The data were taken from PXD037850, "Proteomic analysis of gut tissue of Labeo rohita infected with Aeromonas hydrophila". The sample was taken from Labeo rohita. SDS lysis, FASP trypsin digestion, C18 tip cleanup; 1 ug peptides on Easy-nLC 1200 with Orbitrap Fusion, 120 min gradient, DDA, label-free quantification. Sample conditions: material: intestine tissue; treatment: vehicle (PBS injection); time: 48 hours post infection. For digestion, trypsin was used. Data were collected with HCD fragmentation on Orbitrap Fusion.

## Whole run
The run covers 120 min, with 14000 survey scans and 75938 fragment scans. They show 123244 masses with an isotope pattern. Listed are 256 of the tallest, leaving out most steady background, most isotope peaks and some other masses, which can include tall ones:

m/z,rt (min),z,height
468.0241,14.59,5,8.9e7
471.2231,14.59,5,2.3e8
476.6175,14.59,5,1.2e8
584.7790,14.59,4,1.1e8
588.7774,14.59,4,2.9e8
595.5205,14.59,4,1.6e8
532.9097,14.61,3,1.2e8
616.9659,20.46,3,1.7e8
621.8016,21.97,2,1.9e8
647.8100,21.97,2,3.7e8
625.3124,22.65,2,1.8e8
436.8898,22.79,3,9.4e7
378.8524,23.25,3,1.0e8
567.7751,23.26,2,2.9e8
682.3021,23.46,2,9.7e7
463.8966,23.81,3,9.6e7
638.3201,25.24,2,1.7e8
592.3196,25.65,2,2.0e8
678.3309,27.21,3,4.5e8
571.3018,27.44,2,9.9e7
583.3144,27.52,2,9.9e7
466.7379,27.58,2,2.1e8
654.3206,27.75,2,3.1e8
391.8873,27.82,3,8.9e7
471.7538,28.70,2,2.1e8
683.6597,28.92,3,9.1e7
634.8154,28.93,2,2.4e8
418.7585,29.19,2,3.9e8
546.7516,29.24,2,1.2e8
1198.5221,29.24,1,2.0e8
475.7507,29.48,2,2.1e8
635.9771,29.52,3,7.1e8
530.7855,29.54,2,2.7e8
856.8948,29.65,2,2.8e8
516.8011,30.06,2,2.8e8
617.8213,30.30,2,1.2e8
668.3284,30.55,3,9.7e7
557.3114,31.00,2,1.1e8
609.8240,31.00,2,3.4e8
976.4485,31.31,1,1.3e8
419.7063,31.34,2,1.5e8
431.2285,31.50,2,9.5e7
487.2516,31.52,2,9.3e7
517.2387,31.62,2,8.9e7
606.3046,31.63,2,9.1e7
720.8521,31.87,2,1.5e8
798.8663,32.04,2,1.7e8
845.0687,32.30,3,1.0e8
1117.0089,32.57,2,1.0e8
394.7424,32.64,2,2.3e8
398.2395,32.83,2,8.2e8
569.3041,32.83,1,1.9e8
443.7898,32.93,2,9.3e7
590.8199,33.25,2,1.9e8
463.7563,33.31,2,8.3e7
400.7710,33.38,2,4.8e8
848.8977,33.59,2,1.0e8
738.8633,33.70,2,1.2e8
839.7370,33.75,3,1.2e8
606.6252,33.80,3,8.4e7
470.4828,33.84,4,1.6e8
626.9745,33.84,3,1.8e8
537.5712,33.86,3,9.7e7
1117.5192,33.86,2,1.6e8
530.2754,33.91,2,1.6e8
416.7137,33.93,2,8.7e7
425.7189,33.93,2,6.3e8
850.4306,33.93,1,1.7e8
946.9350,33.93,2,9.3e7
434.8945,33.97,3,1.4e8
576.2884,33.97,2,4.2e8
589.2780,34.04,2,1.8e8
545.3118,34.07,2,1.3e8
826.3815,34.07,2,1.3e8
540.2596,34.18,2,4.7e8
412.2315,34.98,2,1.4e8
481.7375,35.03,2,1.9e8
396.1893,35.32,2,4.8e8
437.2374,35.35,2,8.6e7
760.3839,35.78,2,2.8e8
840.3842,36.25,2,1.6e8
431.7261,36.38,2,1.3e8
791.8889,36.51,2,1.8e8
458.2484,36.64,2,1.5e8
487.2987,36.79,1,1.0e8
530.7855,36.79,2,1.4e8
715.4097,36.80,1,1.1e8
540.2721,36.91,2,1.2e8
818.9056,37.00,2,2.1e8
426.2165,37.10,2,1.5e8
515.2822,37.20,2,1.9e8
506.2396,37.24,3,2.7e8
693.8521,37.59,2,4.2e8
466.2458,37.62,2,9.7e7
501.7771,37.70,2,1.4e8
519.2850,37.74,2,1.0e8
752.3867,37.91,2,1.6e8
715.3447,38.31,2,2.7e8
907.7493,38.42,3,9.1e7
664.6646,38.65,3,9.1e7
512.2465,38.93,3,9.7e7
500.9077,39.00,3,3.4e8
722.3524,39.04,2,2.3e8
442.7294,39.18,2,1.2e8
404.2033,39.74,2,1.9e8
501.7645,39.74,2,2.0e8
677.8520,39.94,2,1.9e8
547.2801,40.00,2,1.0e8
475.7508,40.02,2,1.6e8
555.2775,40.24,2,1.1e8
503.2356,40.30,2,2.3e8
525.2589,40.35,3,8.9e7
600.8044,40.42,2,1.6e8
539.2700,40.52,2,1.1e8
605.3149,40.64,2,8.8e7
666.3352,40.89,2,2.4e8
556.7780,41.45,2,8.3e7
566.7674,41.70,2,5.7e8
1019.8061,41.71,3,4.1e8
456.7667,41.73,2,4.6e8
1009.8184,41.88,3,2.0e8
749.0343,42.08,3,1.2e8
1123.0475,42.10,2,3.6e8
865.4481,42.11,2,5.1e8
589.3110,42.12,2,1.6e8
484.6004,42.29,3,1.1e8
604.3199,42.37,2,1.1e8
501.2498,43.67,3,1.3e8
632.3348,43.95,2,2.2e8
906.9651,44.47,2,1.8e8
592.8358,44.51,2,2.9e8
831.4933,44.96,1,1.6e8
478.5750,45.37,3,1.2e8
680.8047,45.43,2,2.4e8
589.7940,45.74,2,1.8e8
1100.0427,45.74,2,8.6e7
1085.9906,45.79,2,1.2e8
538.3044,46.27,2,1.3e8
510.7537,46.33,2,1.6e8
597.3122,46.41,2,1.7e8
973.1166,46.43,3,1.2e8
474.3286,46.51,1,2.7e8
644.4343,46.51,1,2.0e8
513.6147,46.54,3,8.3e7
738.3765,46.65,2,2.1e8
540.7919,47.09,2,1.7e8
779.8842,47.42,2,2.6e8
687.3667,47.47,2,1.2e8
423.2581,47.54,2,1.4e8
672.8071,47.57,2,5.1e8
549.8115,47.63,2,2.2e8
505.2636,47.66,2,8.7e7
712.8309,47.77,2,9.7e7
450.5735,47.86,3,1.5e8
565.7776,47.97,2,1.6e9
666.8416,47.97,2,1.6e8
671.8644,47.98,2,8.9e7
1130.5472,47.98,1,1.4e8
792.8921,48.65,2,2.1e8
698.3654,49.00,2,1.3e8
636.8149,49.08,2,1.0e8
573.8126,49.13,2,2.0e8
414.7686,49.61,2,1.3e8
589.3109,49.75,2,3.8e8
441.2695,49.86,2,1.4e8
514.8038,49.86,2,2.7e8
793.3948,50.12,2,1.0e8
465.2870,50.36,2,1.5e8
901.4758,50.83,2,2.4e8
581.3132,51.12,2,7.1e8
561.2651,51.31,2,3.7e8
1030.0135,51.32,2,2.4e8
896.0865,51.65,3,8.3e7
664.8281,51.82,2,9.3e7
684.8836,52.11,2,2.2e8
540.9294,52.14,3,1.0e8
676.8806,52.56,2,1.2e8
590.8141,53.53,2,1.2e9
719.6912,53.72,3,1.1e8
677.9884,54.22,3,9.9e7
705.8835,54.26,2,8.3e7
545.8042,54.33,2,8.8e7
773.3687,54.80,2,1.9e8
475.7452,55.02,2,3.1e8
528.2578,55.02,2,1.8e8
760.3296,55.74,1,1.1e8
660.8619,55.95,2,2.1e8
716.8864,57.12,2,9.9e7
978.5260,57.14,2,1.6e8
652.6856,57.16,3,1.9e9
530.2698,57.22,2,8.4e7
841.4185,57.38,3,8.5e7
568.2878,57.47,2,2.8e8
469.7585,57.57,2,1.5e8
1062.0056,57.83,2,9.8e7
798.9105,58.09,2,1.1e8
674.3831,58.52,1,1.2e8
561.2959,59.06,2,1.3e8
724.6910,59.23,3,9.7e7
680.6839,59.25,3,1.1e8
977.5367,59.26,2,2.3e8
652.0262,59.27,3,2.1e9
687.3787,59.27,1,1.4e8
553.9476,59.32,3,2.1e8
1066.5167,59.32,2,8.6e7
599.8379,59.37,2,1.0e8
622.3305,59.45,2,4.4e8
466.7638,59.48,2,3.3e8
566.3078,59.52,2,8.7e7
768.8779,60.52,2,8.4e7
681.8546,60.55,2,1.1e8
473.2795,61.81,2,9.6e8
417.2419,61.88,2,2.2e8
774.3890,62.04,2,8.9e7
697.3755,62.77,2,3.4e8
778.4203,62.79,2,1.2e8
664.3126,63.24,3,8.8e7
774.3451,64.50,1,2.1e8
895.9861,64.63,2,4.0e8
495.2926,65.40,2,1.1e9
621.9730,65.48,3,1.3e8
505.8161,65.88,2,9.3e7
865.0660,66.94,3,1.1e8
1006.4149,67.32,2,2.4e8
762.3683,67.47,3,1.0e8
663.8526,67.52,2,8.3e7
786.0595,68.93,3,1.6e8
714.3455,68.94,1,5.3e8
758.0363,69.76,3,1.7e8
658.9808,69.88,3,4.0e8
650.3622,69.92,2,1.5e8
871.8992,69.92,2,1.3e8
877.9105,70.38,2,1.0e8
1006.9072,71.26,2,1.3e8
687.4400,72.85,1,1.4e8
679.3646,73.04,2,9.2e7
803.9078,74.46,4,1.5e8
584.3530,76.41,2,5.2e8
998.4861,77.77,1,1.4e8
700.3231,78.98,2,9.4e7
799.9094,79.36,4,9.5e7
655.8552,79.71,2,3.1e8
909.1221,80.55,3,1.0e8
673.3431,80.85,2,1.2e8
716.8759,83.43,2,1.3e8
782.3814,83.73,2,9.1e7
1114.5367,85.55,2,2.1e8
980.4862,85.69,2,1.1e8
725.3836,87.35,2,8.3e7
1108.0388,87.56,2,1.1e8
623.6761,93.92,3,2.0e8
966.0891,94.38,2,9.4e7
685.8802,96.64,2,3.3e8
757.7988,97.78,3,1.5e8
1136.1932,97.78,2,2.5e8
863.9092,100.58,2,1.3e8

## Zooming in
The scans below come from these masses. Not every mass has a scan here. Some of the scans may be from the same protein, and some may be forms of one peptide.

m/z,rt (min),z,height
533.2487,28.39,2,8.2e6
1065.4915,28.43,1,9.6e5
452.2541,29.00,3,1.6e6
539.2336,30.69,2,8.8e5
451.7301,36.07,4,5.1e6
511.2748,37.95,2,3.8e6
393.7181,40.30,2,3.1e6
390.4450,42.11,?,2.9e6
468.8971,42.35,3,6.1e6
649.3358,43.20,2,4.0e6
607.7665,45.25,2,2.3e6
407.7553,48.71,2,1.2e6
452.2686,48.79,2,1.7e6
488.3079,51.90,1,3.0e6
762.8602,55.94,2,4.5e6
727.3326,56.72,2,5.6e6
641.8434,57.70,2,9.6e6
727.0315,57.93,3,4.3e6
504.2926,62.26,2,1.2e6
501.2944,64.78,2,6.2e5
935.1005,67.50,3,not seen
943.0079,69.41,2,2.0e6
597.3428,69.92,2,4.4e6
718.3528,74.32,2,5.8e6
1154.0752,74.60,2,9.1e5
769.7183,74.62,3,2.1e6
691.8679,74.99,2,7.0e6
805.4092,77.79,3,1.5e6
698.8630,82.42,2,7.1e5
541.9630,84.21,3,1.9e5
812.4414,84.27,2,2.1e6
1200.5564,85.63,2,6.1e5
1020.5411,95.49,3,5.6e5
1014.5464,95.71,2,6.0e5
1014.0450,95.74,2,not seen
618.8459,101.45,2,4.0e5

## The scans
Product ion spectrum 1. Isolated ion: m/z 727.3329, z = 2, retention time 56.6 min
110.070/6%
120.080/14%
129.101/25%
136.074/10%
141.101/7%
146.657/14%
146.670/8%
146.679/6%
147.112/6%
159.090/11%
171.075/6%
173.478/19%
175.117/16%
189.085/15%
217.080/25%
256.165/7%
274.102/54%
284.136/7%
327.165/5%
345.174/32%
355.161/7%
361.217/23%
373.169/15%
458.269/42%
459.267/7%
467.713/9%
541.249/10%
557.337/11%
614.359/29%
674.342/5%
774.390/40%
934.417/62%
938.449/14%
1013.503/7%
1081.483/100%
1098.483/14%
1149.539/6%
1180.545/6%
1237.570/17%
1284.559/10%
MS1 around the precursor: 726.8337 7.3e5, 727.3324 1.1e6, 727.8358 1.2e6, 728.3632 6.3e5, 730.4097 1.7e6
Labelled peaks:
m/z 120.08: imm F
m/z 175.12: y1
m/z 189.09: a2
m/z 217.08: b2
m/z 274.10: b3
m/z 345.17: a4
m/z 355.16: b4-H2O
m/z 361.22: y3
m/z 373.17: b4
m/z 467.71: y8 2+
m/z 541.25: y9 2+
m/z 557.34: y5
m/z 614.36: y6
m/z 774.39: y7
m/z 934.42: y8
m/z 1081.48: y9
m/z 1180.55: y10
m/z 1237.57: y11
Putative peptide: SEGVFC(cam)C(cam)GPVSVR
Match confidence: secure, 99%

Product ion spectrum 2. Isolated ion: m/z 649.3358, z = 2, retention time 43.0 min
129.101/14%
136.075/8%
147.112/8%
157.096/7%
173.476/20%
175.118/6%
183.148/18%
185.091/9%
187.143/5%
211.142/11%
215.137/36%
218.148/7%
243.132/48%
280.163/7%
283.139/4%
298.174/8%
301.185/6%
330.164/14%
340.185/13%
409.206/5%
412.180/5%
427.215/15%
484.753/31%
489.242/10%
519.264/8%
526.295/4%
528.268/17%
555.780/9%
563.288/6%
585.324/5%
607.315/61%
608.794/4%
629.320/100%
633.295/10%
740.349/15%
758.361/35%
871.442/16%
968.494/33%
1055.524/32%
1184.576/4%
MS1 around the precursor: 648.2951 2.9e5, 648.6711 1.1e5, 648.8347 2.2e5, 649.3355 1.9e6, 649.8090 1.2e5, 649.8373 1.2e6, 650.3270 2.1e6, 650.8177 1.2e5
Labelled peaks:
m/z 129.10: y1-H2O
m/z 147.11: y1
m/z 157.10: internal SP-CO
m/z 183.15: internal PI-CO
m/z 185.09: internal SP
m/z 211.14: internal PI
m/z 215.14: a2
m/z 218.15: y2
m/z 243.13: b2
m/z 280.16: internal SPI-H2O
m/z 283.14: internal PGQ
m/z 298.17: internal SPI
m/z 330.16: b3
m/z 340.19: internal PIE
m/z 409.21: b4-H2O
m/z 412.18: internal EPGQ
m/z 427.22: b4
m/z 484.75: y9 2+
m/z 519.26: y10-H2O 2+
m/z 528.27: y10 2+
m/z 629.32: y6
m/z 740.35: y7-H2O
m/z 758.36: y7
m/z 871.44: y8
m/z 968.49: y9
m/z 1055.52: y10
m/z 1184.58: y11
Putative peptide: LESPIEPGQEAK
Match confidence: secure, 99%

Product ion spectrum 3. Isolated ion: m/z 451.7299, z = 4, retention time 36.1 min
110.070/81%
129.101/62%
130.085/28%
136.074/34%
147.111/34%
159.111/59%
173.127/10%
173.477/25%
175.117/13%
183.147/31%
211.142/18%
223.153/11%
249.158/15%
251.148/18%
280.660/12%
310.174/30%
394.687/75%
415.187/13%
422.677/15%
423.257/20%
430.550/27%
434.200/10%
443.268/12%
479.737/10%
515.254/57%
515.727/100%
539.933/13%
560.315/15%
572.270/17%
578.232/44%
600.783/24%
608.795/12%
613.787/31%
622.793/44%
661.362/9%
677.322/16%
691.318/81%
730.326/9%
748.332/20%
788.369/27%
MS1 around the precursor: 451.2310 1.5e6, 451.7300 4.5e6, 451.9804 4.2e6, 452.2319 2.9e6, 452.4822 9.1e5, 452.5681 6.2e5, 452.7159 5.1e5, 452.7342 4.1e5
Labelled peaks:
m/z 110.07: imm H
m/z 129.10: y1-H2O
m/z 130.09: y1-NH3
m/z 136.07: imm Y
m/z 147.11: y1
m/z 159.11: a2
m/z 223.15: internal HL-CO
m/z 251.15: internal HL
m/z 280.66: y4 2+
m/z 310.17: y2
m/z 423.26: y3
m/z 430.55: y10 3+
m/z 515.25: b5
m/z 515.73: b9 2+
m/z 539.93: y13 3+
m/z 560.32: y4
m/z 572.27: b10 2+
m/z 613.79: b11-H2O 2+
m/z 622.79: b11 2+
m/z 661.36: y5
m/z 691.32: b12 2+
Putative peptide: SVGRDDREDITHLYK
Match confidence: secure, 99%

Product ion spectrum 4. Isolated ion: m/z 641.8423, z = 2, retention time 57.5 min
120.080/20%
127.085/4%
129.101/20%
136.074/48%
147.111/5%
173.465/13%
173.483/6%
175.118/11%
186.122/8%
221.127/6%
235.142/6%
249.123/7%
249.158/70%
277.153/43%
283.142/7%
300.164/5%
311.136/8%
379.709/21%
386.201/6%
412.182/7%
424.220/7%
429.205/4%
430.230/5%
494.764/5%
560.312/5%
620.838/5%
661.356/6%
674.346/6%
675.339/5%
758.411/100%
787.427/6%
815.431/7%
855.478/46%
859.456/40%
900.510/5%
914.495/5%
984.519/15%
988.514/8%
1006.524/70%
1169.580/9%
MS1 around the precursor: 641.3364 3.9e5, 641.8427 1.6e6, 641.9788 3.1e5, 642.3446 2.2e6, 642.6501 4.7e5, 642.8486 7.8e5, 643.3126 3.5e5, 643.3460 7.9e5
Labelled peaks:
m/z 120.08: imm F
m/z 136.07: imm Y
m/z 175.12: y1
m/z 221.13: internal FT-CO
m/z 249.12: internal FT
m/z 249.16: a2
m/z 277.15: b2
m/z 283.14: internal YF-CO
m/z 311.14: internal YF
m/z 379.71: y7 2+
m/z 386.20: internal QSGL
m/z 412.18: internal YFT
m/z 424.22: b3
m/z 430.23: y8 2+
m/z 494.76: y9-H2O 2+
m/z 560.31: y5
m/z 661.36: y6
m/z 758.41: y7
m/z 859.46: y8
m/z 988.51: y9-H2O
m/z 1006.52: y9
m/z 1169.58: y10
Putative peptide: IYFTPTQSGLR
Match confidence: secure, 99%

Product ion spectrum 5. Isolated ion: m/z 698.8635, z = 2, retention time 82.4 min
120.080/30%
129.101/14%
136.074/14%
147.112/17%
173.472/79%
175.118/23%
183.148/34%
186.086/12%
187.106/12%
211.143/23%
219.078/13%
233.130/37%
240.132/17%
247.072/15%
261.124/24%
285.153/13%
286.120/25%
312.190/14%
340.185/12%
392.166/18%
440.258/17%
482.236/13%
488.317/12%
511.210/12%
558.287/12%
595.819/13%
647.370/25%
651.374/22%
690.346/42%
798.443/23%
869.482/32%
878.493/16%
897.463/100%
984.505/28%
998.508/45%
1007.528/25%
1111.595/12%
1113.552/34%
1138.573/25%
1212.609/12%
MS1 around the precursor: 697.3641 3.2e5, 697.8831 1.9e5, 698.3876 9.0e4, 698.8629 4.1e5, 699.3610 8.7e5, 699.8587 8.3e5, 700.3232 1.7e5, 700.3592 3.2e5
Labelled peaks:
m/z 120.08: imm F
m/z 129.10: y1-H2O
m/z 136.07: imm Y
m/z 147.11: y1
m/z 286.12: b3
m/z 312.19: internal PLT
m/z 340.19: internal PLE
m/z 482.24: b5-H2O
m/z 558.29: y4
m/z 595.82: y10-H2O 2+
m/z 690.35: precursor-NH3 2+
m/z 897.46: y7
m/z 998.51: y8
m/z 1111.60: y9
Putative peptide: MGPLTPLEFYTK
Match confidence: probable, 90%
Another precursor seems to contribute: M(ox)LMEAELGTFLK/2 at m/z 699.85, with b2 261.12, b3 392.17, y8 878.49, y9 1007.53, y10 1138.57

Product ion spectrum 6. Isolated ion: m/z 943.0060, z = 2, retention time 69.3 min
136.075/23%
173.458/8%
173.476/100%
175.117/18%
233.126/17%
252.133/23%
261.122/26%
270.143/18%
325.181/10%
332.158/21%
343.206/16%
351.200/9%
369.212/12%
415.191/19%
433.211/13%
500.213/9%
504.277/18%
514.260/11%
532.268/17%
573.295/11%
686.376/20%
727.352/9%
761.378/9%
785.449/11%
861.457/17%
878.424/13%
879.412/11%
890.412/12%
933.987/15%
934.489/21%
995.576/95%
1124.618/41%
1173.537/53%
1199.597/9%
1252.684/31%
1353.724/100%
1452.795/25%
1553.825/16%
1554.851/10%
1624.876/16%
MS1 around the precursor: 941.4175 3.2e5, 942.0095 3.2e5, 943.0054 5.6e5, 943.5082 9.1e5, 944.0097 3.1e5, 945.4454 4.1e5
Labelled peaks:
m/z 136.08: imm Y
m/z 175.12: y1
m/z 233.13: a2
m/z 252.13: internal PAT-H2O
m/z 261.12: b2
m/z 270.14: internal PAT
m/z 332.16: b3
m/z 343.21: y3
m/z 369.21: internal PATV
m/z 415.19: b4-H2O
m/z 433.21: b4
m/z 504.28: a5
m/z 514.26: b5-H2O
m/z 532.27: b5
m/z 573.30: y5
m/z 686.38: y6
m/z 761.38: b7
m/z 785.45: y7
m/z 861.46: y16 2+
m/z 890.41: b8
m/z 933.99: precursor-H2O 2+
m/z 934.49: precursor-NH3 2+
m/z 995.58: y9
m/z 1124.62: y10
m/z 1252.68: y11
m/z 1353.72: y12
m/z 1452.80: y13
m/z 1553.83: y14
m/z 1624.88: y15
Putative peptide: YPATVTQEPLVLTEPAR
Match confidence: secure, 99%

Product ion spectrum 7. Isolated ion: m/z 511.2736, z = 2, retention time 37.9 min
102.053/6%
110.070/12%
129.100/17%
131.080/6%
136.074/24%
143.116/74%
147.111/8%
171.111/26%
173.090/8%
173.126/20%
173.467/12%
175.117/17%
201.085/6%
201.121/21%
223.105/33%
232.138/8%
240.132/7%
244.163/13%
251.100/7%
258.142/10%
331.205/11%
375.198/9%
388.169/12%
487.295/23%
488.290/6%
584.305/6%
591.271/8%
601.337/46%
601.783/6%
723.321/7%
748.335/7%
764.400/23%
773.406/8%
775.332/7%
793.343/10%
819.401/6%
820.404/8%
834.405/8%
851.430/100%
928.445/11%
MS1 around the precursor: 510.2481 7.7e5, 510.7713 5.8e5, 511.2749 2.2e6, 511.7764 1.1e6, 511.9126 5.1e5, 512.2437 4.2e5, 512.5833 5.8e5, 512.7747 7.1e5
Labelled peaks:
m/z 136.07: imm Y
m/z 143.12: a2
m/z 171.11: b2
m/z 175.12: y1
m/z 223.11: internal SY-CO
m/z 232.14: y2
m/z 240.13: b3-H2O
m/z 251.10: internal SY
m/z 258.14: b3
m/z 331.21: y3
m/z 487.30: y5
m/z 584.31: y6-NH3
m/z 601.34: y6
m/z 764.40: y7
m/z 834.41: y8-NH3
m/z 851.43: y8
Putative peptide: AVSYNGVVGR
Match confidence: secure, 99%

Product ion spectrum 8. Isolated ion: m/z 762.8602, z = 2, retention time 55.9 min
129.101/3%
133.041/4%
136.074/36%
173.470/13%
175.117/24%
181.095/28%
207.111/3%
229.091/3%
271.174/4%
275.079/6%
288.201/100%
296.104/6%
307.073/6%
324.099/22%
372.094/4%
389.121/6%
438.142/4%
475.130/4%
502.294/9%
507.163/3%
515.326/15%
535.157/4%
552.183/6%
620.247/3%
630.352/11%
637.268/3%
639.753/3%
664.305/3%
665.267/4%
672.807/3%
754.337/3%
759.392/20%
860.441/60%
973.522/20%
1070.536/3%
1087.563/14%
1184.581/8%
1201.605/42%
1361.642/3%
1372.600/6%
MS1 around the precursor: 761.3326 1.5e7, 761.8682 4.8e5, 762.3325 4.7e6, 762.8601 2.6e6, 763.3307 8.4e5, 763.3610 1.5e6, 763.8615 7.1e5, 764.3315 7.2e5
Labelled peaks:
m/z 133.04: imm C(cam)
m/z 136.07: imm Y
m/z 175.12: y1
m/z 229.09: internal NN
m/z 271.17: y2-NH3
m/z 275.08: internal C(cam)N
m/z 288.20: y2
m/z 296.10: a2
m/z 324.10: b2
m/z 389.12: internal C(cam)NN
m/z 438.14: b3
m/z 515.33: y4
m/z 535.16: b4-NH3
m/z 552.18: b4
m/z 630.35: y5
m/z 637.27: a5
m/z 665.27: b5
m/z 672.81: y11-NH3 2+
m/z 754.34: precursor-NH3 2+
m/z 759.39: y6
m/z 860.44: y7
m/z 973.52: y8
m/z 1070.54: y9-NH3
m/z 1087.56: y9
m/z 1184.58: y10-NH3
m/z 1201.61: y10
m/z 1361.64: y11
Putative peptide: YC(cam)NNLTEDNLIR
Match confidence: secure, 99%

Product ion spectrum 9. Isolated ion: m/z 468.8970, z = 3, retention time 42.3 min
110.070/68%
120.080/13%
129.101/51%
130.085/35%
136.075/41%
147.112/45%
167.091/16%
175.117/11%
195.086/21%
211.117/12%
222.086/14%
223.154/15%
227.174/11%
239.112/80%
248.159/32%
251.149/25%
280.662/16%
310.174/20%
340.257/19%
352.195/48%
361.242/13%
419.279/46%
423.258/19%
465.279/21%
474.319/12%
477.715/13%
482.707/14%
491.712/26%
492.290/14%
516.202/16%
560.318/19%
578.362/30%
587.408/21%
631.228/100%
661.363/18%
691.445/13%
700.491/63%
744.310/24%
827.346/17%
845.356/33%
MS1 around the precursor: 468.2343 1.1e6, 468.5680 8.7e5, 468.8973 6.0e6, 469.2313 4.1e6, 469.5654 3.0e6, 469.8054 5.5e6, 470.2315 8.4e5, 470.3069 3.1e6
Against scan 3, this peptide measures about 399.22 Da lighter. The peaks in common include that scan's y1, y2, y3, y4, y4 2+ and y5. Moved by the same mass, divided by the ion's charge: scan 3's b12 2+ to 491.71 (b8 2+ here).
Labelled peaks:
m/z 110.07: imm H
m/z 129.10: y1-H2O
m/z 130.09: y1-NH3
m/z 136.08: imm Y
m/z 147.11: y1
m/z 223.15: internal HL-CO
m/z 251.15: internal HL
m/z 280.66: y4 2+
m/z 310.17: y2
m/z 423.26: y3
m/z 482.71: b8-H2O 2+
m/z 491.71: b8 2+
m/z 516.20: b4
m/z 560.32: y4
m/z 631.23: b5
m/z 661.36: y5
m/z 744.31: b6
m/z 827.35: b7-H2O
m/z 845.36: b7
Putative peptide: DDREDITHLYK
Match confidence: secure, 99%
Another precursor seems to contribute: THLLLITK/2 at m/z 469.81, with b2 239.11, y2 248.16, b3 352.20, y3 361.24, b4 465.28, b5 578.36, y5 587.41, b6 691.45, y6 700.49

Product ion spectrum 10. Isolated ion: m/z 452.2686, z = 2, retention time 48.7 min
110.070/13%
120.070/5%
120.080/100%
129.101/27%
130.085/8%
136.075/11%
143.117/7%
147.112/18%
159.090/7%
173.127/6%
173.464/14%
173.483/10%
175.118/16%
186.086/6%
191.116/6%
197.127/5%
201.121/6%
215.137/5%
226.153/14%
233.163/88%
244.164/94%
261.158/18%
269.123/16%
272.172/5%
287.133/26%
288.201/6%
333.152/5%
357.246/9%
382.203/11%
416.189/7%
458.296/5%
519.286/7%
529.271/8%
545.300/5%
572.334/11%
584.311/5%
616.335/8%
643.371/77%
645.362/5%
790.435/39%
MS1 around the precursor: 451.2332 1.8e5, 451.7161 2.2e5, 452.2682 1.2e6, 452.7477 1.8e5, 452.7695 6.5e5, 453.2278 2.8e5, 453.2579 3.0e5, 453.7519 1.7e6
Labelled peaks:
m/z 120.08: imm F
m/z 129.10: y1-H2O
m/z 130.09: y1-NH3
m/z 147.11: y1
m/z 186.09: internal AN
m/z 197.13: internal TL-H2O
m/z 215.14: internal TL
m/z 226.15: y2-H2O
m/z 233.16: a2
m/z 244.16: y2
m/z 261.16: b2
m/z 269.12: internal ANT-H2O
m/z 287.13: internal ANT
m/z 333.15: internal FAN
m/z 357.25: y3
m/z 458.30: y4
m/z 529.27: b5-H2O
m/z 572.33: y5
m/z 643.37: y6
m/z 790.44: y7
Putative peptide: LFANTLPK
Match confidence: secure, 99%

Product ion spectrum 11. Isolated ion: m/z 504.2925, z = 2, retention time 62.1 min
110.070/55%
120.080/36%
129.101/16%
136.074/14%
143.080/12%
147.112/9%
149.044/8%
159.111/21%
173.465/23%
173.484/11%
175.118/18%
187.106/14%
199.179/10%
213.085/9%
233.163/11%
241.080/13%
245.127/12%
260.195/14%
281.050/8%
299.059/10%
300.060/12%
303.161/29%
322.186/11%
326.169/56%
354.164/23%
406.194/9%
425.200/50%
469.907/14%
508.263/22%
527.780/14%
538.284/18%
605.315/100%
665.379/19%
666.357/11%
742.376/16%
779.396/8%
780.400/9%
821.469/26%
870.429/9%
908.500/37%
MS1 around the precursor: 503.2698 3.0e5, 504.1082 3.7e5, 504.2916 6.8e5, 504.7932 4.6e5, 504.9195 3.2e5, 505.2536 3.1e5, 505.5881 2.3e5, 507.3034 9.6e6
Labelled peaks:
m/z 129.10: y1-H2O
m/z 136.07: imm Y
m/z 147.11: y1
m/z 159.11: a2
m/z 187.11: b2
m/z 260.20: y2
m/z 665.38: y5
m/z 821.47: y7
m/z 908.50: y8
Putative peptide: VSGVYELLK
Match confidence: secure, 99%

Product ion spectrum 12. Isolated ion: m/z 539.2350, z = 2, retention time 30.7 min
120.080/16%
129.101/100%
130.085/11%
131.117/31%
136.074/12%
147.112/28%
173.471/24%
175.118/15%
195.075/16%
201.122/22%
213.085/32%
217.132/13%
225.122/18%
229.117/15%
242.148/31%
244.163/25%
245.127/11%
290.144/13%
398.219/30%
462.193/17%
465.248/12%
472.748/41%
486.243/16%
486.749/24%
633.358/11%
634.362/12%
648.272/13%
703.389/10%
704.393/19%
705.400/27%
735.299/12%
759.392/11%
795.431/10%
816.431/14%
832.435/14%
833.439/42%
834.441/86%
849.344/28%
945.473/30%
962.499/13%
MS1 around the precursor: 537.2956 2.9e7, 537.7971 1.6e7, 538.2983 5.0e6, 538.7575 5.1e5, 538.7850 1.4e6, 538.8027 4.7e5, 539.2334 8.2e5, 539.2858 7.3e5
Labelled peaks:
m/z 175.12: y1
m/z 201.12: a2
m/z 229.12: b2
m/z 290.14: y2
m/z 462.19: y4
m/z 648.27: y5
m/z 735.30: y6
m/z 849.34: y7
Putative peptide: VENSWGDDR
Match confidence: probable, 90%

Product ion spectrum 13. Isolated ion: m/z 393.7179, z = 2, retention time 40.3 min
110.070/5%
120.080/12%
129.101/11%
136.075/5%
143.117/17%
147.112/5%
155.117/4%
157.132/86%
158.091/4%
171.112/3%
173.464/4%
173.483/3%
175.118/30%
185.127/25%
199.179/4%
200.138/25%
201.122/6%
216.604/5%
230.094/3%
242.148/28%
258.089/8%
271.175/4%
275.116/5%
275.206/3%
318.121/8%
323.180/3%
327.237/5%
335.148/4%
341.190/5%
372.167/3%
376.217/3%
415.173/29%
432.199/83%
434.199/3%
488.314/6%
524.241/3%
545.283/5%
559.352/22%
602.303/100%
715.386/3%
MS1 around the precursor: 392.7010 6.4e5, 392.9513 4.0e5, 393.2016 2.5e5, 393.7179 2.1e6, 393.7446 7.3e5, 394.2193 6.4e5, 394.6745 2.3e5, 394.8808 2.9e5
Labelled peaks:
m/z 143.12: internal LG-CO
m/z 157.13: a2
m/z 158.09: y1-NH3
m/z 171.11: internal LG
m/z 175.12: y1
m/z 185.13: b2
m/z 230.09: internal PC(cam)-CO
m/z 242.15: b3
m/z 258.09: internal PC(cam)
m/z 318.12: y2-NH3
m/z 335.15: y2
m/z 415.17: y3-NH3
m/z 432.20: y3
m/z 545.28: y4
m/z 602.30: y5
m/z 715.39: y6
Putative peptide: ALGIPC(cam)R
Match confidence: secure, 99%

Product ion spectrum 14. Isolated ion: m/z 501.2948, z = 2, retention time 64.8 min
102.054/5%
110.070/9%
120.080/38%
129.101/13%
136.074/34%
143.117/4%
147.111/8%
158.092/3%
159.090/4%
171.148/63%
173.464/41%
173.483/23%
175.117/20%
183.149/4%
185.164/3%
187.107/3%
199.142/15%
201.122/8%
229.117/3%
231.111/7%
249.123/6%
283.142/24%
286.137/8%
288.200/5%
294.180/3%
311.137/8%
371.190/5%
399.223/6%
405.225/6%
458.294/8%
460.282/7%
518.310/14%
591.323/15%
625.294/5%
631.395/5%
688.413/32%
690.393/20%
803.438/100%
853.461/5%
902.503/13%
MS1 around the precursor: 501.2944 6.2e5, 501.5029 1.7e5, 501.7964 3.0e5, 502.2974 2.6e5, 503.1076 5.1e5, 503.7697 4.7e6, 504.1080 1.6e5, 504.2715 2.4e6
Labelled peaks:
m/z 158.09: y1-NH3
m/z 171.15: a2
m/z 175.12: y1
m/z 199.14: b2
m/z 286.14: internal DGL
m/z 371.19: b4
m/z 399.22: internal DGLL
m/z 405.23: y3
m/z 518.31: y4
m/z 631.40: y5
m/z 688.41: y6
m/z 803.44: y7
m/z 902.50: y8
Putative peptide: VVDGLLVMR
Match confidence: secure, 99%

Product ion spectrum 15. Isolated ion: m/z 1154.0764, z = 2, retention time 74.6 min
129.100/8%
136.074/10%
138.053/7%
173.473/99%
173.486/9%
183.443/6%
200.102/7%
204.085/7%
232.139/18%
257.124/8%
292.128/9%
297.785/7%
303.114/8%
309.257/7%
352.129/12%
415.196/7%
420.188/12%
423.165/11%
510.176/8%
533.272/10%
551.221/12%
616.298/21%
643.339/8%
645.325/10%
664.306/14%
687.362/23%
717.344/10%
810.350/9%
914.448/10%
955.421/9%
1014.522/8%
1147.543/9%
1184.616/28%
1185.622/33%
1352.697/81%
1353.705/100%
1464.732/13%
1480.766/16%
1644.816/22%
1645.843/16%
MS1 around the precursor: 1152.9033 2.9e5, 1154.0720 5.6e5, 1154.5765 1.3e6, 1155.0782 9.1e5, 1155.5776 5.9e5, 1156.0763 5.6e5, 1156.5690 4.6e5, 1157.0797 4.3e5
Labelled peaks:
m/z 136.07: imm Y
m/z 232.14: y2
m/z 257.12: internal GAQ
m/z 292.13: internal YGA
m/z 352.13: b3
m/z 423.17: b4
m/z 551.22: b5
m/z 616.30: y6
m/z 664.31: b6
m/z 717.34: y7
m/z 810.35: b7-NH3
m/z 955.42: b8
m/z 1184.62: y12
m/z 1185.62: y12 isotope
m/z 1352.70: y14
m/z 1353.71: y14 isotope
m/z 1480.77: y15
Putative peptide: MYGAQIYQPAPVTGLTPTADGR
Match confidence: probable, 90%

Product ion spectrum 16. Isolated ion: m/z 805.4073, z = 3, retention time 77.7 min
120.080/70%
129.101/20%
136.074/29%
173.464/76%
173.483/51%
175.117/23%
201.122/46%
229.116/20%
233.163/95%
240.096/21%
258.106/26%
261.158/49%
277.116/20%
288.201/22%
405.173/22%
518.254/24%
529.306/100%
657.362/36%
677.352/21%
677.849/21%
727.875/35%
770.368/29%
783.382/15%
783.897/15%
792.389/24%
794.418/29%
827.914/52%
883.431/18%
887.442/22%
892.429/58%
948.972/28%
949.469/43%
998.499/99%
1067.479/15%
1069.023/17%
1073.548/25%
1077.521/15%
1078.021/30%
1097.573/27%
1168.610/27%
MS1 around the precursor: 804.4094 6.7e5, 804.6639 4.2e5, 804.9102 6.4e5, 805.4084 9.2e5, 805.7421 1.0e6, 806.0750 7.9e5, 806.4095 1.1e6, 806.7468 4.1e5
Labelled peaks:
m/z 120.08: imm F
m/z 175.12: y1
m/z 201.12: internal SI
m/z 233.16: a2
m/z 240.10: internal EQ-H2O
m/z 258.11: internal EQ
m/z 261.16: b2
m/z 277.12: internal FE
m/z 288.20: y2
m/z 405.17: internal FEQ
m/z 518.25: b4
m/z 529.31: y5
m/z 657.36: y6
m/z 677.35: y13 2+
m/z 677.85: y13 2+ isotope
m/z 727.88: y14 2+
m/z 783.38: y15-H2O 2+
m/z 792.39: y15 2+
m/z 794.42: y7
m/z 827.91: y16 2+
m/z 883.43: y17-H2O 2+
m/z 892.43: y17 2+
m/z 948.97: y18 2+
m/z 949.47: y18 2+ isotope
m/z 998.50: y9
m/z 1077.52: y20 2+
m/z 1078.02: y20 2+ isotope
m/z 1097.57: y10
m/z 1168.61: y11
Putative peptide: LFEQLEAETGQAVGFHQPGSIR
Match confidence: secure, 99%

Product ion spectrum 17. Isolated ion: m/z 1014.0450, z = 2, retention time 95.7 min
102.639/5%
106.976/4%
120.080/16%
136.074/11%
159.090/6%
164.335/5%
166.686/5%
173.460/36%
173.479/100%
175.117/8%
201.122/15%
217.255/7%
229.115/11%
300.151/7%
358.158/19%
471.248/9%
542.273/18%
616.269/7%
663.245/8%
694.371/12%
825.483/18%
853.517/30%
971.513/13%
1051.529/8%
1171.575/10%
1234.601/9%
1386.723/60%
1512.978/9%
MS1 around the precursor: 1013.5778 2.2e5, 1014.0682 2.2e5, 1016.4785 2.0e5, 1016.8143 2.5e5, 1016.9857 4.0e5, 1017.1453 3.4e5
Labelled peaks:
m/z 136.07: imm Y
m/z 175.12: y1
m/z 201.12: a2
m/z 229.12: b2
m/z 358.16: b3
m/z 471.25: b4
m/z 542.27: b5
m/z 853.52: y7
m/z 1386.72: y12
Putative peptide: DLELAVPGTYDPNQLIIR
Match confidence: probable, 90%

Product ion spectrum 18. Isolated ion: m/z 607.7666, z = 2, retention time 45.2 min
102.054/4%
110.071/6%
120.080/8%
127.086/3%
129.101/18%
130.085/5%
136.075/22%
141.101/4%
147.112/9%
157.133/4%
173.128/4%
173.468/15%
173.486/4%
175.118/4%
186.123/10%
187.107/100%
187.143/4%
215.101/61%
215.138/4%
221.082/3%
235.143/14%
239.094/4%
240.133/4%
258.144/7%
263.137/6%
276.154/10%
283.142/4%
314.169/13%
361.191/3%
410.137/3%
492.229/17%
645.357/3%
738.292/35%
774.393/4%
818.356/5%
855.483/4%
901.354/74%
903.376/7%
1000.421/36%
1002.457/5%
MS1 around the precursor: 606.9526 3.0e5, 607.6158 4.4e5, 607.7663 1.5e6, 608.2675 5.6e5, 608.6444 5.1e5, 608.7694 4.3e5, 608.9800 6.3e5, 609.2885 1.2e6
Labelled peaks:
m/z 102.05: imm E
m/z 129.10: y1-H2O
m/z 130.09: y1-NH3
m/z 136.08: imm Y
m/z 147.11: y1
m/z 187.11: a2
m/z 215.10: b2
m/z 235.14: internal VY-CO
m/z 258.14: y2-H2O
m/z 263.14: internal VY
m/z 276.15: y2
m/z 314.17: b3
m/z 410.14: internal YMD
m/z 492.23: y4
m/z 738.29: y6
m/z 901.35: y7
m/z 1000.42: y8
Putative peptide: DVVYMDSEEK
Match confidence: secure, 99%

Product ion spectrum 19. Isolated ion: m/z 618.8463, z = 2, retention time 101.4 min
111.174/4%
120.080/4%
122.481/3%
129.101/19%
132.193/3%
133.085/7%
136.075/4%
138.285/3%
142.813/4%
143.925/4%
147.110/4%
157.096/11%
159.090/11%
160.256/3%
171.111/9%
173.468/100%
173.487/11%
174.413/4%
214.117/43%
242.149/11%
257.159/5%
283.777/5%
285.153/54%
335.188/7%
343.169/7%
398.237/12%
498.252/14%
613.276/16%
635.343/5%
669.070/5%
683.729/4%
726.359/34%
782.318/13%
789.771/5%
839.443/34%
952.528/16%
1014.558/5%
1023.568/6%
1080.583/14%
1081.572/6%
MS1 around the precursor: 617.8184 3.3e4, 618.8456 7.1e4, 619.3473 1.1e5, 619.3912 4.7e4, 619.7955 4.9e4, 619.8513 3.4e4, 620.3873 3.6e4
Labelled peaks:
m/z 129.10: a1
m/z 136.08: imm Y
m/z 147.11: y1
m/z 157.10: b1
m/z 214.12: b2
m/z 242.15: internal GAL
m/z 257.16: a3
m/z 285.15: b3
m/z 335.19: y3
m/z 398.24: b4
m/z 498.25: y4
m/z 613.28: y5
m/z 726.36: y6
m/z 839.44: y7
m/z 952.53: y8
m/z 1023.57: y9
m/z 1080.58: y10
Putative peptide: (carb)-LGALLIDYSTK
Match confidence: probable, 90%

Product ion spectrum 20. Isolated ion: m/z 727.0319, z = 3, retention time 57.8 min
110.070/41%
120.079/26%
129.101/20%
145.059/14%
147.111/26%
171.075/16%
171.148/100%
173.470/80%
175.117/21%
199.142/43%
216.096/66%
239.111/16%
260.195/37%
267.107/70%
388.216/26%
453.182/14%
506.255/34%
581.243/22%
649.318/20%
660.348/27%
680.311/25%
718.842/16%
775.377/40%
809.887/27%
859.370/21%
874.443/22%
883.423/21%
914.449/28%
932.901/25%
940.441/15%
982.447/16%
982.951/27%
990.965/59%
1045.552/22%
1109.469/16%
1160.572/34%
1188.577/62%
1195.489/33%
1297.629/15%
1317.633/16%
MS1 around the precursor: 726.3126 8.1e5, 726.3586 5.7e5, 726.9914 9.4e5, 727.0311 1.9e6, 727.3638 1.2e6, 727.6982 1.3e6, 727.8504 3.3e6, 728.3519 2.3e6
Labelled peaks:
m/z 110.07: imm H
m/z 120.08: imm F
m/z 171.15: a2
m/z 175.12: y1
m/z 199.14: b2
m/z 649.32: y11 2+
m/z 809.89: y14 2+
m/z 883.42: y15 2+
m/z 940.44: y16 2+
m/z 982.45: y17-NH3 2+
m/z 982.95: y17-NH3 2+ isotope
m/z 990.97: y17 2+
m/z 1045.55: y9
m/z 1160.57: y10
m/z 1297.63: y11
Putative peptide: VVTNFYSAHDTNSNLVIER
Match confidence: probable, 90%

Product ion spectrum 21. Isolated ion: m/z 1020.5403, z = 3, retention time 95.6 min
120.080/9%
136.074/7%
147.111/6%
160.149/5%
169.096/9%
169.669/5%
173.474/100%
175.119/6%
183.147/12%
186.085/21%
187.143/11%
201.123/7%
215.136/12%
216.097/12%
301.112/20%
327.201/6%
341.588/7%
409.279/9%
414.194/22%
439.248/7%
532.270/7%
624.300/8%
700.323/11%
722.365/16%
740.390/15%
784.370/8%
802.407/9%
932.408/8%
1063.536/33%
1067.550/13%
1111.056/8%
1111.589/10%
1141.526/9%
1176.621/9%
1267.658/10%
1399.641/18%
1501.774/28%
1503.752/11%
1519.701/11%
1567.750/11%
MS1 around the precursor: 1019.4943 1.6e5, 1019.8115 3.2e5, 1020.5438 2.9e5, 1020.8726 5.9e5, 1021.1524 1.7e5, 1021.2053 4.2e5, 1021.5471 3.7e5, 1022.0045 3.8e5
Labelled peaks:
m/z 136.07: imm Y
m/z 175.12: y1
m/z 186.09: b2
m/z 301.11: b3
m/z 327.20: internal INV
m/z 414.19: b4
m/z 439.25: internal PDLL
m/z 532.27: y10 2+
m/z 624.30: b6-NH3
m/z 722.37: y7
m/z 740.39: b7
m/z 1063.54: y10
m/z 1067.55: y20 2+
m/z 1111.06: y21 2+
m/z 1176.62: y11
m/z 1501.77: y14
Putative peptide: NADIINVVSGPITYTPDLLPMIGPHQGAR
Match confidence: probable, 90%

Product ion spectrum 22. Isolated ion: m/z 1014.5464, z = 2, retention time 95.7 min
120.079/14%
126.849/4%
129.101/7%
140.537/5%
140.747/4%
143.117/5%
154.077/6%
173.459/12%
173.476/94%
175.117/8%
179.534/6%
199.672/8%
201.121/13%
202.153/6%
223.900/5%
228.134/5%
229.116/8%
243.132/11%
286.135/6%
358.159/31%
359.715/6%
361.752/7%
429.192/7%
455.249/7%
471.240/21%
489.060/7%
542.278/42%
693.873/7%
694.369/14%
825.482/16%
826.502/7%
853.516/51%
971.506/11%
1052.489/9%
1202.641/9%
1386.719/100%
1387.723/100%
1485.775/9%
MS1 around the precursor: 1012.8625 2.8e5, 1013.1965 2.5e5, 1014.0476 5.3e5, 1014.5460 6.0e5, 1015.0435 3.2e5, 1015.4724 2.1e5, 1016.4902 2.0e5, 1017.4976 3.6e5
Labelled peaks:
m/z 175.12: y1
m/z 201.12: a2
m/z 229.12: b2
m/z 243.13: internal LE
m/z 358.16: b3
m/z 471.24: b4
m/z 542.28: b5
m/z 693.87: y12 2+
m/z 694.37: y12 2+ isotope
m/z 853.52: y7
m/z 1386.72: y12
m/z 1387.72: y12 isotope
Putative peptide: DLELAVPGTYDPNQLIIR isolated at M+1
Match confidence: probable, 90%

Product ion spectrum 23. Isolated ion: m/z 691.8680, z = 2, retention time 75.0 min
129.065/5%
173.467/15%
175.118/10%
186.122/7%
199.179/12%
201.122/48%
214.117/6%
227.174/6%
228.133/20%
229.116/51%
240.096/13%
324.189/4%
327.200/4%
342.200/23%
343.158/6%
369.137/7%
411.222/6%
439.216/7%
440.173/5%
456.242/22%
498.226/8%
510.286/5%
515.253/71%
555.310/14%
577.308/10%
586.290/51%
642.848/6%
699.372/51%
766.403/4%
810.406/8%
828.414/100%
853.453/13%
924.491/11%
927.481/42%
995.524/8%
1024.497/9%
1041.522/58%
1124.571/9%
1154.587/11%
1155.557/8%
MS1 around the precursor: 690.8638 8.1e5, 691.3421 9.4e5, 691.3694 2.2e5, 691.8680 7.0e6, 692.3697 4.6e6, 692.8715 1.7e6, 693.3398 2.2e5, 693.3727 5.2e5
Labelled peaks:
m/z 175.12: y1
m/z 186.12: internal NV-CO
m/z 199.18: internal LL-CO
m/z 201.12: a2
m/z 214.12: internal NV
m/z 227.17: internal LL
m/z 228.13: internal LN
m/z 229.12: b2
m/z 324.19: b3-H2O
m/z 327.20: internal LNV
m/z 342.20: b3
m/z 343.16: internal NVE
m/z 411.22: internal ELAP
m/z 439.22: b4-NH3
m/z 456.24: b4
m/z 498.23: y5-NH3
m/z 515.25: y5
m/z 555.31: b5
m/z 586.29: y6
m/z 699.37: y7
m/z 810.41: y8-H2O
m/z 828.41: y8
m/z 927.48: y9
m/z 1024.50: y10-NH3
m/z 1041.52: y10
Putative peptide: DLLNVELAPGGER
Match confidence: secure, 99%

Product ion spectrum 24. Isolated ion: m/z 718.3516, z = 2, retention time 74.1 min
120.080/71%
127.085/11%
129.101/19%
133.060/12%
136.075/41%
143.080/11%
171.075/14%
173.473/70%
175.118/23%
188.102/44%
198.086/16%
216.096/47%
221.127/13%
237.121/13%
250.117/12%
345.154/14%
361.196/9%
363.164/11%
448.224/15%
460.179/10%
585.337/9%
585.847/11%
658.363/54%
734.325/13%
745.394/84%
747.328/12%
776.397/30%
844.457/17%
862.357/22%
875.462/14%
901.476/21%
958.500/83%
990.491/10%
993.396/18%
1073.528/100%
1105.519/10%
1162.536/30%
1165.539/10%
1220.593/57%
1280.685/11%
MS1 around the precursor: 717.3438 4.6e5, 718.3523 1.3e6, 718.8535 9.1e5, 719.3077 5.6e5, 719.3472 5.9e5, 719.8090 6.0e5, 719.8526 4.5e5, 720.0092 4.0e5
Labelled peaks:
m/z 120.08: imm F
m/z 175.12: y1
m/z 188.10: a2
m/z 198.09: b2-H2O
m/z 216.10: b2
m/z 345.15: b3-H2O
m/z 361.20: y2
m/z 363.16: b3
m/z 448.22: y3
m/z 460.18: b4-H2O
m/z 658.36: y5
m/z 745.39: y6
m/z 844.46: y7
m/z 901.48: y8
m/z 958.50: y9
m/z 1073.53: y10
m/z 1220.59: y11
Putative peptide: NTFDGGVSPLSWR
Match confidence: secure, 99%

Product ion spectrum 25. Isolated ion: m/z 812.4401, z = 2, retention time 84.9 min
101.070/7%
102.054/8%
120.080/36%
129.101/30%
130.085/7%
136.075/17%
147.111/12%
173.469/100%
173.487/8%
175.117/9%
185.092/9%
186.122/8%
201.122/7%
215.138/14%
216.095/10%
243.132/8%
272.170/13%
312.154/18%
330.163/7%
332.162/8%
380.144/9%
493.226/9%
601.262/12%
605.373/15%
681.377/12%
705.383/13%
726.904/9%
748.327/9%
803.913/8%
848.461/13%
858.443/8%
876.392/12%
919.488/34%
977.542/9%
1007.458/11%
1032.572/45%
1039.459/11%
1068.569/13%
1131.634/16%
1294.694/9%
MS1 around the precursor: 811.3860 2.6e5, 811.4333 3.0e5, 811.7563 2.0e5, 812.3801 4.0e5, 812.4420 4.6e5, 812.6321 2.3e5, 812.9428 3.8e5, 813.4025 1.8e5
Labelled peaks:
m/z 101.07: imm Q
m/z 102.05: imm E
m/z 120.08: imm F
m/z 136.08: imm Y
m/z 175.12: y1
m/z 201.12: b2
m/z 312.15: b3-H2O
m/z 330.16: b3
m/z 380.14: internal SEY
m/z 493.23: b4
m/z 605.37: y5
m/z 705.38: b6
m/z 803.91: precursor-NH3 2+
m/z 848.46: y7
m/z 919.49: y8
m/z 1032.57: y9
m/z 1131.63: y10
m/z 1294.69: y11
Putative peptide: LSEYVLAQDGIIFR
Match confidence: secure, 99%

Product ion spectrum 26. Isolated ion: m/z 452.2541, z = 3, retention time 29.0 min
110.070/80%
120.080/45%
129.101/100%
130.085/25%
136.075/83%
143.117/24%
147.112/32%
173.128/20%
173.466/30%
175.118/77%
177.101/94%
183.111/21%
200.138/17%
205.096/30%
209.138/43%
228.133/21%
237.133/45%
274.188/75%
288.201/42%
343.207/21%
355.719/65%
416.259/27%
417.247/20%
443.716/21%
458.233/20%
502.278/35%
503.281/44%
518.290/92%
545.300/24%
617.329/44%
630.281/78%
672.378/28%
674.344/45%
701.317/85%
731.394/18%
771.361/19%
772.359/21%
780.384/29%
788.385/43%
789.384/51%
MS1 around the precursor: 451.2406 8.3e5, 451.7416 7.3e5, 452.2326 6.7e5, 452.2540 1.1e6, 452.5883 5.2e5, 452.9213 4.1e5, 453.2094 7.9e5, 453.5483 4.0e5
Labelled peaks:
m/z 110.07: imm H
m/z 129.10: y1-H2O
m/z 130.09: y1-NH3
m/z 136.08: imm Y
m/z 147.11: y1
m/z 209.14: a2
m/z 237.13: b2
m/z 503.28: y4
m/z 780.38: y6
Putative peptide: HVKPLYNLQDK
Match confidence: secure, 99%

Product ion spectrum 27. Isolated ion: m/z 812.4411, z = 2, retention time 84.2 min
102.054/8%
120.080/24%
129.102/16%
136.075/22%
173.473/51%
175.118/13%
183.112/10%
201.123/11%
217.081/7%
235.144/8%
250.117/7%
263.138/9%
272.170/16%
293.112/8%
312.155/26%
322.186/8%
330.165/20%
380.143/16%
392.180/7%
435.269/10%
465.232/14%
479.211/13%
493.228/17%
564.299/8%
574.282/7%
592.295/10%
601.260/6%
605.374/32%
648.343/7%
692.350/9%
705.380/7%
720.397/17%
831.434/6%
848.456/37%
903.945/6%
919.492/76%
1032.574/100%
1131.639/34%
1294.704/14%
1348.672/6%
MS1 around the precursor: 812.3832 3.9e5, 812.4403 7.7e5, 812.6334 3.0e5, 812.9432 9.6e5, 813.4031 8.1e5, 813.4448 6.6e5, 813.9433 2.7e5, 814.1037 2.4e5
Same precursor as scan 25. The peaks in common include that scan's b6, y1, y5, y7, y8, y9, y10 and y11.
Labelled peaks:
m/z 102.05: imm E
m/z 120.08: imm F
m/z 136.08: imm Y
m/z 175.12: y1
m/z 183.11: b2-H2O
m/z 201.12: b2
m/z 217.08: internal SE
m/z 235.14: internal YV-CO
m/z 263.14: internal YV
m/z 293.11: internal EY
m/z 312.16: b3-H2O
m/z 322.19: y2
m/z 330.17: b3
m/z 380.14: internal SEY
m/z 392.18: internal EYV
m/z 435.27: y3
m/z 465.23: a4
m/z 479.21: internal SEYV
m/z 493.23: b4
m/z 564.30: a5
m/z 574.28: b5-H2O
m/z 592.30: b5
m/z 605.37: y5
m/z 705.38: b6
m/z 720.40: y6
m/z 831.43: y7-NH3
m/z 848.46: y7
m/z 919.49: y8
m/z 1032.57: y9
m/z 1131.64: y10
m/z 1294.70: y11
Putative peptide: LSEYVLAQDGIIFR
Match confidence: secure, 99%

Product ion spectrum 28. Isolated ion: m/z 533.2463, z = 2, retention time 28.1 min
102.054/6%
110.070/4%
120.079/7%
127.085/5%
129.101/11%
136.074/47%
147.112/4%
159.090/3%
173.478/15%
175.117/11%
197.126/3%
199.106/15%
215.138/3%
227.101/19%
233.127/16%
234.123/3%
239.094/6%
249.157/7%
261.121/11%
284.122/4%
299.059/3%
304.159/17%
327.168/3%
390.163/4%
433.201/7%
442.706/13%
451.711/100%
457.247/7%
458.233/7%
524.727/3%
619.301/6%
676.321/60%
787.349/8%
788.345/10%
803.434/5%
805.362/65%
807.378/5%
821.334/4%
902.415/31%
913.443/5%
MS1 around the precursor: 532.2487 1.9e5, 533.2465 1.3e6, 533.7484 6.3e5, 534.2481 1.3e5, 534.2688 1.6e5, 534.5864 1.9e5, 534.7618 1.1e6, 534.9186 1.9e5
Labelled peaks:
m/z 102.05: imm E
m/z 136.07: imm Y
m/z 175.12: y1
m/z 199.11: internal PE-CO
m/z 227.10: internal PE
m/z 233.13: a2
m/z 261.12: b2
m/z 284.12: internal PEG
m/z 304.16: y2
m/z 390.16: b3
m/z 433.20: y3
m/z 442.71: y8-H2O 2+
m/z 451.71: y8 2+
m/z 524.73: precursor-NH3 2+
m/z 619.30: y5
m/z 676.32: y6
m/z 787.35: y7-H2O
m/z 805.36: y7
m/z 902.42: y8
Putative peptide: YPEGSVEER
Match confidence: secure, 99%

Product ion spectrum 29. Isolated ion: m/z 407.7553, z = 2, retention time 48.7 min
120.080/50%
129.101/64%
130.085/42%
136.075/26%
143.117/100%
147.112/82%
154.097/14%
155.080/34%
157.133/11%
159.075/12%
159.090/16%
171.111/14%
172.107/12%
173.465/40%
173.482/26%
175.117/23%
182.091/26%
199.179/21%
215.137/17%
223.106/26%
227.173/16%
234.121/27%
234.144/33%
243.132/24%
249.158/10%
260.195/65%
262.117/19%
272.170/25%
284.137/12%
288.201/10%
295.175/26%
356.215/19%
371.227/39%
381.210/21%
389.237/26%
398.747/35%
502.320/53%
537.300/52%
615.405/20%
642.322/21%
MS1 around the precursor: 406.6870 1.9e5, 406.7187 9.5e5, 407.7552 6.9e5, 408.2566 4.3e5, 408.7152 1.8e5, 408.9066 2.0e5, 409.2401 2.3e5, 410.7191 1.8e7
Labelled peaks:
m/z 129.10: y1-H2O
m/z 130.09: y1-NH3
m/z 147.11: y1
m/z 172.11: a2
m/z 182.09: b2-H2O
m/z 260.20: y2
m/z 295.18: b3-H2O
m/z 356.22: internal LLE
m/z 371.23: y3-H2O
m/z 389.24: y3
m/z 398.75: precursor-H2O 2+
m/z 502.32: y4
m/z 537.30: b5-H2O
m/z 615.41: y5
Putative peptide: QALLEIK
Match confidence: secure, 99%

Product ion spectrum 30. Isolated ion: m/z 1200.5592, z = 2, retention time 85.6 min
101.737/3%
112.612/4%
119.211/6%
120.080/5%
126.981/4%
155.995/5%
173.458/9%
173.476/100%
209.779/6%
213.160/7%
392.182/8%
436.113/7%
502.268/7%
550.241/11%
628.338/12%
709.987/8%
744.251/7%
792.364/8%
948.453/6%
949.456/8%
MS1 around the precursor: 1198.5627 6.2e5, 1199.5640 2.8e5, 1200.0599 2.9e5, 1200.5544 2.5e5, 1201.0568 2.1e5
Labelled peaks:
m/z 213.16: b2
m/z 502.27: b5
m/z 550.24: y4
m/z 792.36: y6
m/z 948.45: y8
m/z 949.46: y8 isotope
Putative peptide: VLSAMINSNDQDYGVLEGC(cam)WK isolated at M+1
Match confidence: probable, 90%

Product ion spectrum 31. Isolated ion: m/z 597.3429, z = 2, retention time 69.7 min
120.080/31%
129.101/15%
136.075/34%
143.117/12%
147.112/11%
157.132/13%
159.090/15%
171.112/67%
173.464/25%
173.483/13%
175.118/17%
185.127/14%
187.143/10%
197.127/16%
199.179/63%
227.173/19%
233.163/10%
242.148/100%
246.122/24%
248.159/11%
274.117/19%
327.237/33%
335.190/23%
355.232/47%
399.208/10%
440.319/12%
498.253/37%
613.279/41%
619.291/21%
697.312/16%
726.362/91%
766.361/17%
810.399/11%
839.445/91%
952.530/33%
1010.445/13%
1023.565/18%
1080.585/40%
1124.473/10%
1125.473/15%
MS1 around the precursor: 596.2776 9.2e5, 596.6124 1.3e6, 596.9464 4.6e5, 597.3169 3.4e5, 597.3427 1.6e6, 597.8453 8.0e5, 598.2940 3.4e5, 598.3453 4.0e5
Relative to scan 19, the neutral mass is about 43.01 Da lighter. Recurring here: scan 19's y3, y4, y5, y6, y7, y8, y9 and y10. Moved by the same mass: that scan's b2 to 171.11, b3 to 242.15, b4 to 355.23.
Labelled peaks:
m/z 129.10: y1-H2O
m/z 136.08: imm Y
m/z 143.12: a2
m/z 147.11: y1
m/z 157.13: internal AL-CO
m/z 171.11: b2
m/z 185.13: internal AL
m/z 242.15: b3
m/z 248.16: y2
m/z 327.24: a4
m/z 335.19: y3
m/z 355.23: b4
m/z 498.25: y4
m/z 613.28: y5
m/z 726.36: y6
m/z 839.45: y7
m/z 952.53: y8
m/z 1023.57: y9
m/z 1080.59: y10
Putative peptide: LGALLIDYSTK
Match confidence: secure, 99%
Another precursor seems to contribute: LISWYDNEFGYSHR/3 at m/z 596.28, with y1 175.12, b2 227.17, y3 399.21, y5 619.29, y6 766.36, y9 1124.47

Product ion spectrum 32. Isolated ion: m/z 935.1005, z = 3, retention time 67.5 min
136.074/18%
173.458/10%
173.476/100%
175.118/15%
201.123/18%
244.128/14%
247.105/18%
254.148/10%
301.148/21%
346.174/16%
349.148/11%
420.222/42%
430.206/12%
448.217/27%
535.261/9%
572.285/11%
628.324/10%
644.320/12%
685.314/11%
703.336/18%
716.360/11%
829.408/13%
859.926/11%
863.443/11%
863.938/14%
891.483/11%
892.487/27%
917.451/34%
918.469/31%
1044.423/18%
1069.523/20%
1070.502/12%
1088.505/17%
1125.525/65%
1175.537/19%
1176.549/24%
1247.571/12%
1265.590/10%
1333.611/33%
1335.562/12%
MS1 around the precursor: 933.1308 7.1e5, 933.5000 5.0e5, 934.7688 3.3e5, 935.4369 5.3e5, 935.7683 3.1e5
Labelled peaks: -
Putative peptide: no peptide assigned

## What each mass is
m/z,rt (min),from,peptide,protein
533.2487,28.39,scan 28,YPEGSVEER,protein-glutamine gamma-glutamyltransferase (A0A498N4K0)
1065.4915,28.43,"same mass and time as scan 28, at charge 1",YPEGSVEER,protein-glutamine gamma-glutamyltransferase (A0A498N4K0)
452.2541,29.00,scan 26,HVKPLYNLQDK,Bleomycin hydrolase (A0A498LH75)
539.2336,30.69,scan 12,VENSWGDDR,Bleomycin hydrolase (A0A498LH75)
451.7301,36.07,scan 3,SVGRDDREDITHLYK,protein-glutamine gamma-glutamyltransferase (A0A498N4K0)
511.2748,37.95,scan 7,AVSYNGVVGR,protein-glutamine gamma-glutamyltransferase (A0A498N4K0)
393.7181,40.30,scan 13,ALGIPC(cam)R,protein-glutamine gamma-glutamyltransferase (A0A498N4K0)
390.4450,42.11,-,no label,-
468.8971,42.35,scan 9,DDREDITHLYK,protein-glutamine gamma-glutamyltransferase (A0A498N4K0)
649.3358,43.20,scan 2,LESPIEPGQEAK,protein-glutamine gamma-glutamyltransferase (A0A498N4K0)
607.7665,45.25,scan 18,DVVYMDSEEK,protein-glutamine gamma-glutamyltransferase (A0A498N4K0)
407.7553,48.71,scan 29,QALLEIK,Dimethylglycine mitochondrial (A0A498MPE4)
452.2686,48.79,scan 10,LFANTLPK,Dimethylglycine mitochondrial (A0A498MPE4)
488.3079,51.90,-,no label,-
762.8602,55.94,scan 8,YC(cam)NNLTEDNLIR,protein-glutamine gamma-glutamyltransferase (A0A498N4K0)
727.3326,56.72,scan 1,SEGVFC(cam)C(cam)GPVSVR,protein-glutamine gamma-glutamyltransferase (A0A498N4K0)
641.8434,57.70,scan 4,IYFTPTQSGLR,protein-glutamine gamma-glutamyltransferase (A0A498N4K0)
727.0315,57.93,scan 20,VVTNFYSAHDTNSNLVIER,protein-glutamine gamma-glutamyltransferase (A0A498N4K0)
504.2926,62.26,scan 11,VSGVYELLK,Dimethylglycine mitochondrial (A0A498MPE4)
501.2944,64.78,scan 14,VVDGLLVMR,Peptidyl-prolyl cis-trans isomerase (A0ABQ8MEB9)
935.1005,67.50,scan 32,no label,-
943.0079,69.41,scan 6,YPATVTQEPLVLTEPAR,Dimethylglycine mitochondrial (A0A498MPE4)
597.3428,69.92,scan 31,LGALLIDYSTK,protein-glutamine gamma-glutamyltransferase (A0A498N4K0)
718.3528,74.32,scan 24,NTFDGGVSPLSWR,protein-glutamine gamma-glutamyltransferase (A0A498N4K0)
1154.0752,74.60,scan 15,MYGAQIYQPAPVTGLTPTADGR,Dimethylglycine mitochondrial (A0A498MPE4)
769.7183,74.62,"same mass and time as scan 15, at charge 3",MYGAQIYQPAPVTGLTPTADGR,Dimethylglycine mitochondrial (A0A498MPE4)
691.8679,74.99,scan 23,DLLNVELAPGGER,protein-glutamine gamma-glutamyltransferase (A0A498N4K0)
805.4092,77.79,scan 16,LFEQLEAETGQAVGFHQPGSIR,Dimethylglycine mitochondrial (A0A498MPE4)
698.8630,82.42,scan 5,MGPLTPLEFYTK,Bleomycin hydrolase (A0A498LH75)
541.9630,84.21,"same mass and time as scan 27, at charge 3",LSEYVLAQDGIIFR,protein-glutamine gamma-glutamyltransferase (A0A498N4K0)
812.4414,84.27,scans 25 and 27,LSEYVLAQDGIIFR,protein-glutamine gamma-glutamyltransferase (A0A498N4K0)
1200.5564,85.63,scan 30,VLSAMINSNDQDYGVLEGC(cam)WK isolated at M+1,protein-glutamine gamma-glutamyltransferase (A0A498N4K0)
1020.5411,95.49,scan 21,NADIINVVSGPITYTPDLLPMIGPHQGAR,Dimethylglycine mitochondrial (A0A498MPE4)
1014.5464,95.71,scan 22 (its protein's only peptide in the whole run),DLELAVPGTYDPNQLIIR isolated at M+1,non-specific serine/threonine protein kinase (A0A498LVU3) (rests on one peptide)
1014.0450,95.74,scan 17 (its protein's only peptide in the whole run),DLELAVPGTYDPNQLIIR,non-specific serine/threonine protein kinase (A0A498LVU3) (rests on one peptide)
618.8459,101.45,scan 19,(carb)-LGALLIDYSTK,protein-glutamine gamma-glutamyltransferase (A0A498N4K0)

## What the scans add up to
- Scans 1, 2, 3, 4, 7, 8, 9, 13, 18, 19, 20, 23, 24, 25, 27, 28, 30 and 31: 16 peptides of protein-glutamine gamma-glutamyltransferase (ROHU_005498, A0A498N4K0). These scans cover residues 2010-2033, 2087-2120, 2155-2180, 2230-2242, 2294-2317, 2378-2387, 2393-2405, 2416-2438, 2504-2515 and 2518-2528 of its 2552 residues.
- Scans 5, 12 and 26: 3 peptides of Bleomycin hydrolase (ROHU_011889, A0A498LH75). These scans cover residues 244-266 and 393-401 of its 453 residues.
- Scans 6, 10, 11, 15, 16, 21 and 29: 7 peptides of Dimethylglycine mitochondrial (ROHU_035421, A0A498MPE4). These scans cover residues 113-134, 206-227, 359-387, 469-477, 552-559, 784-790 and 864-880 of its 890 residues.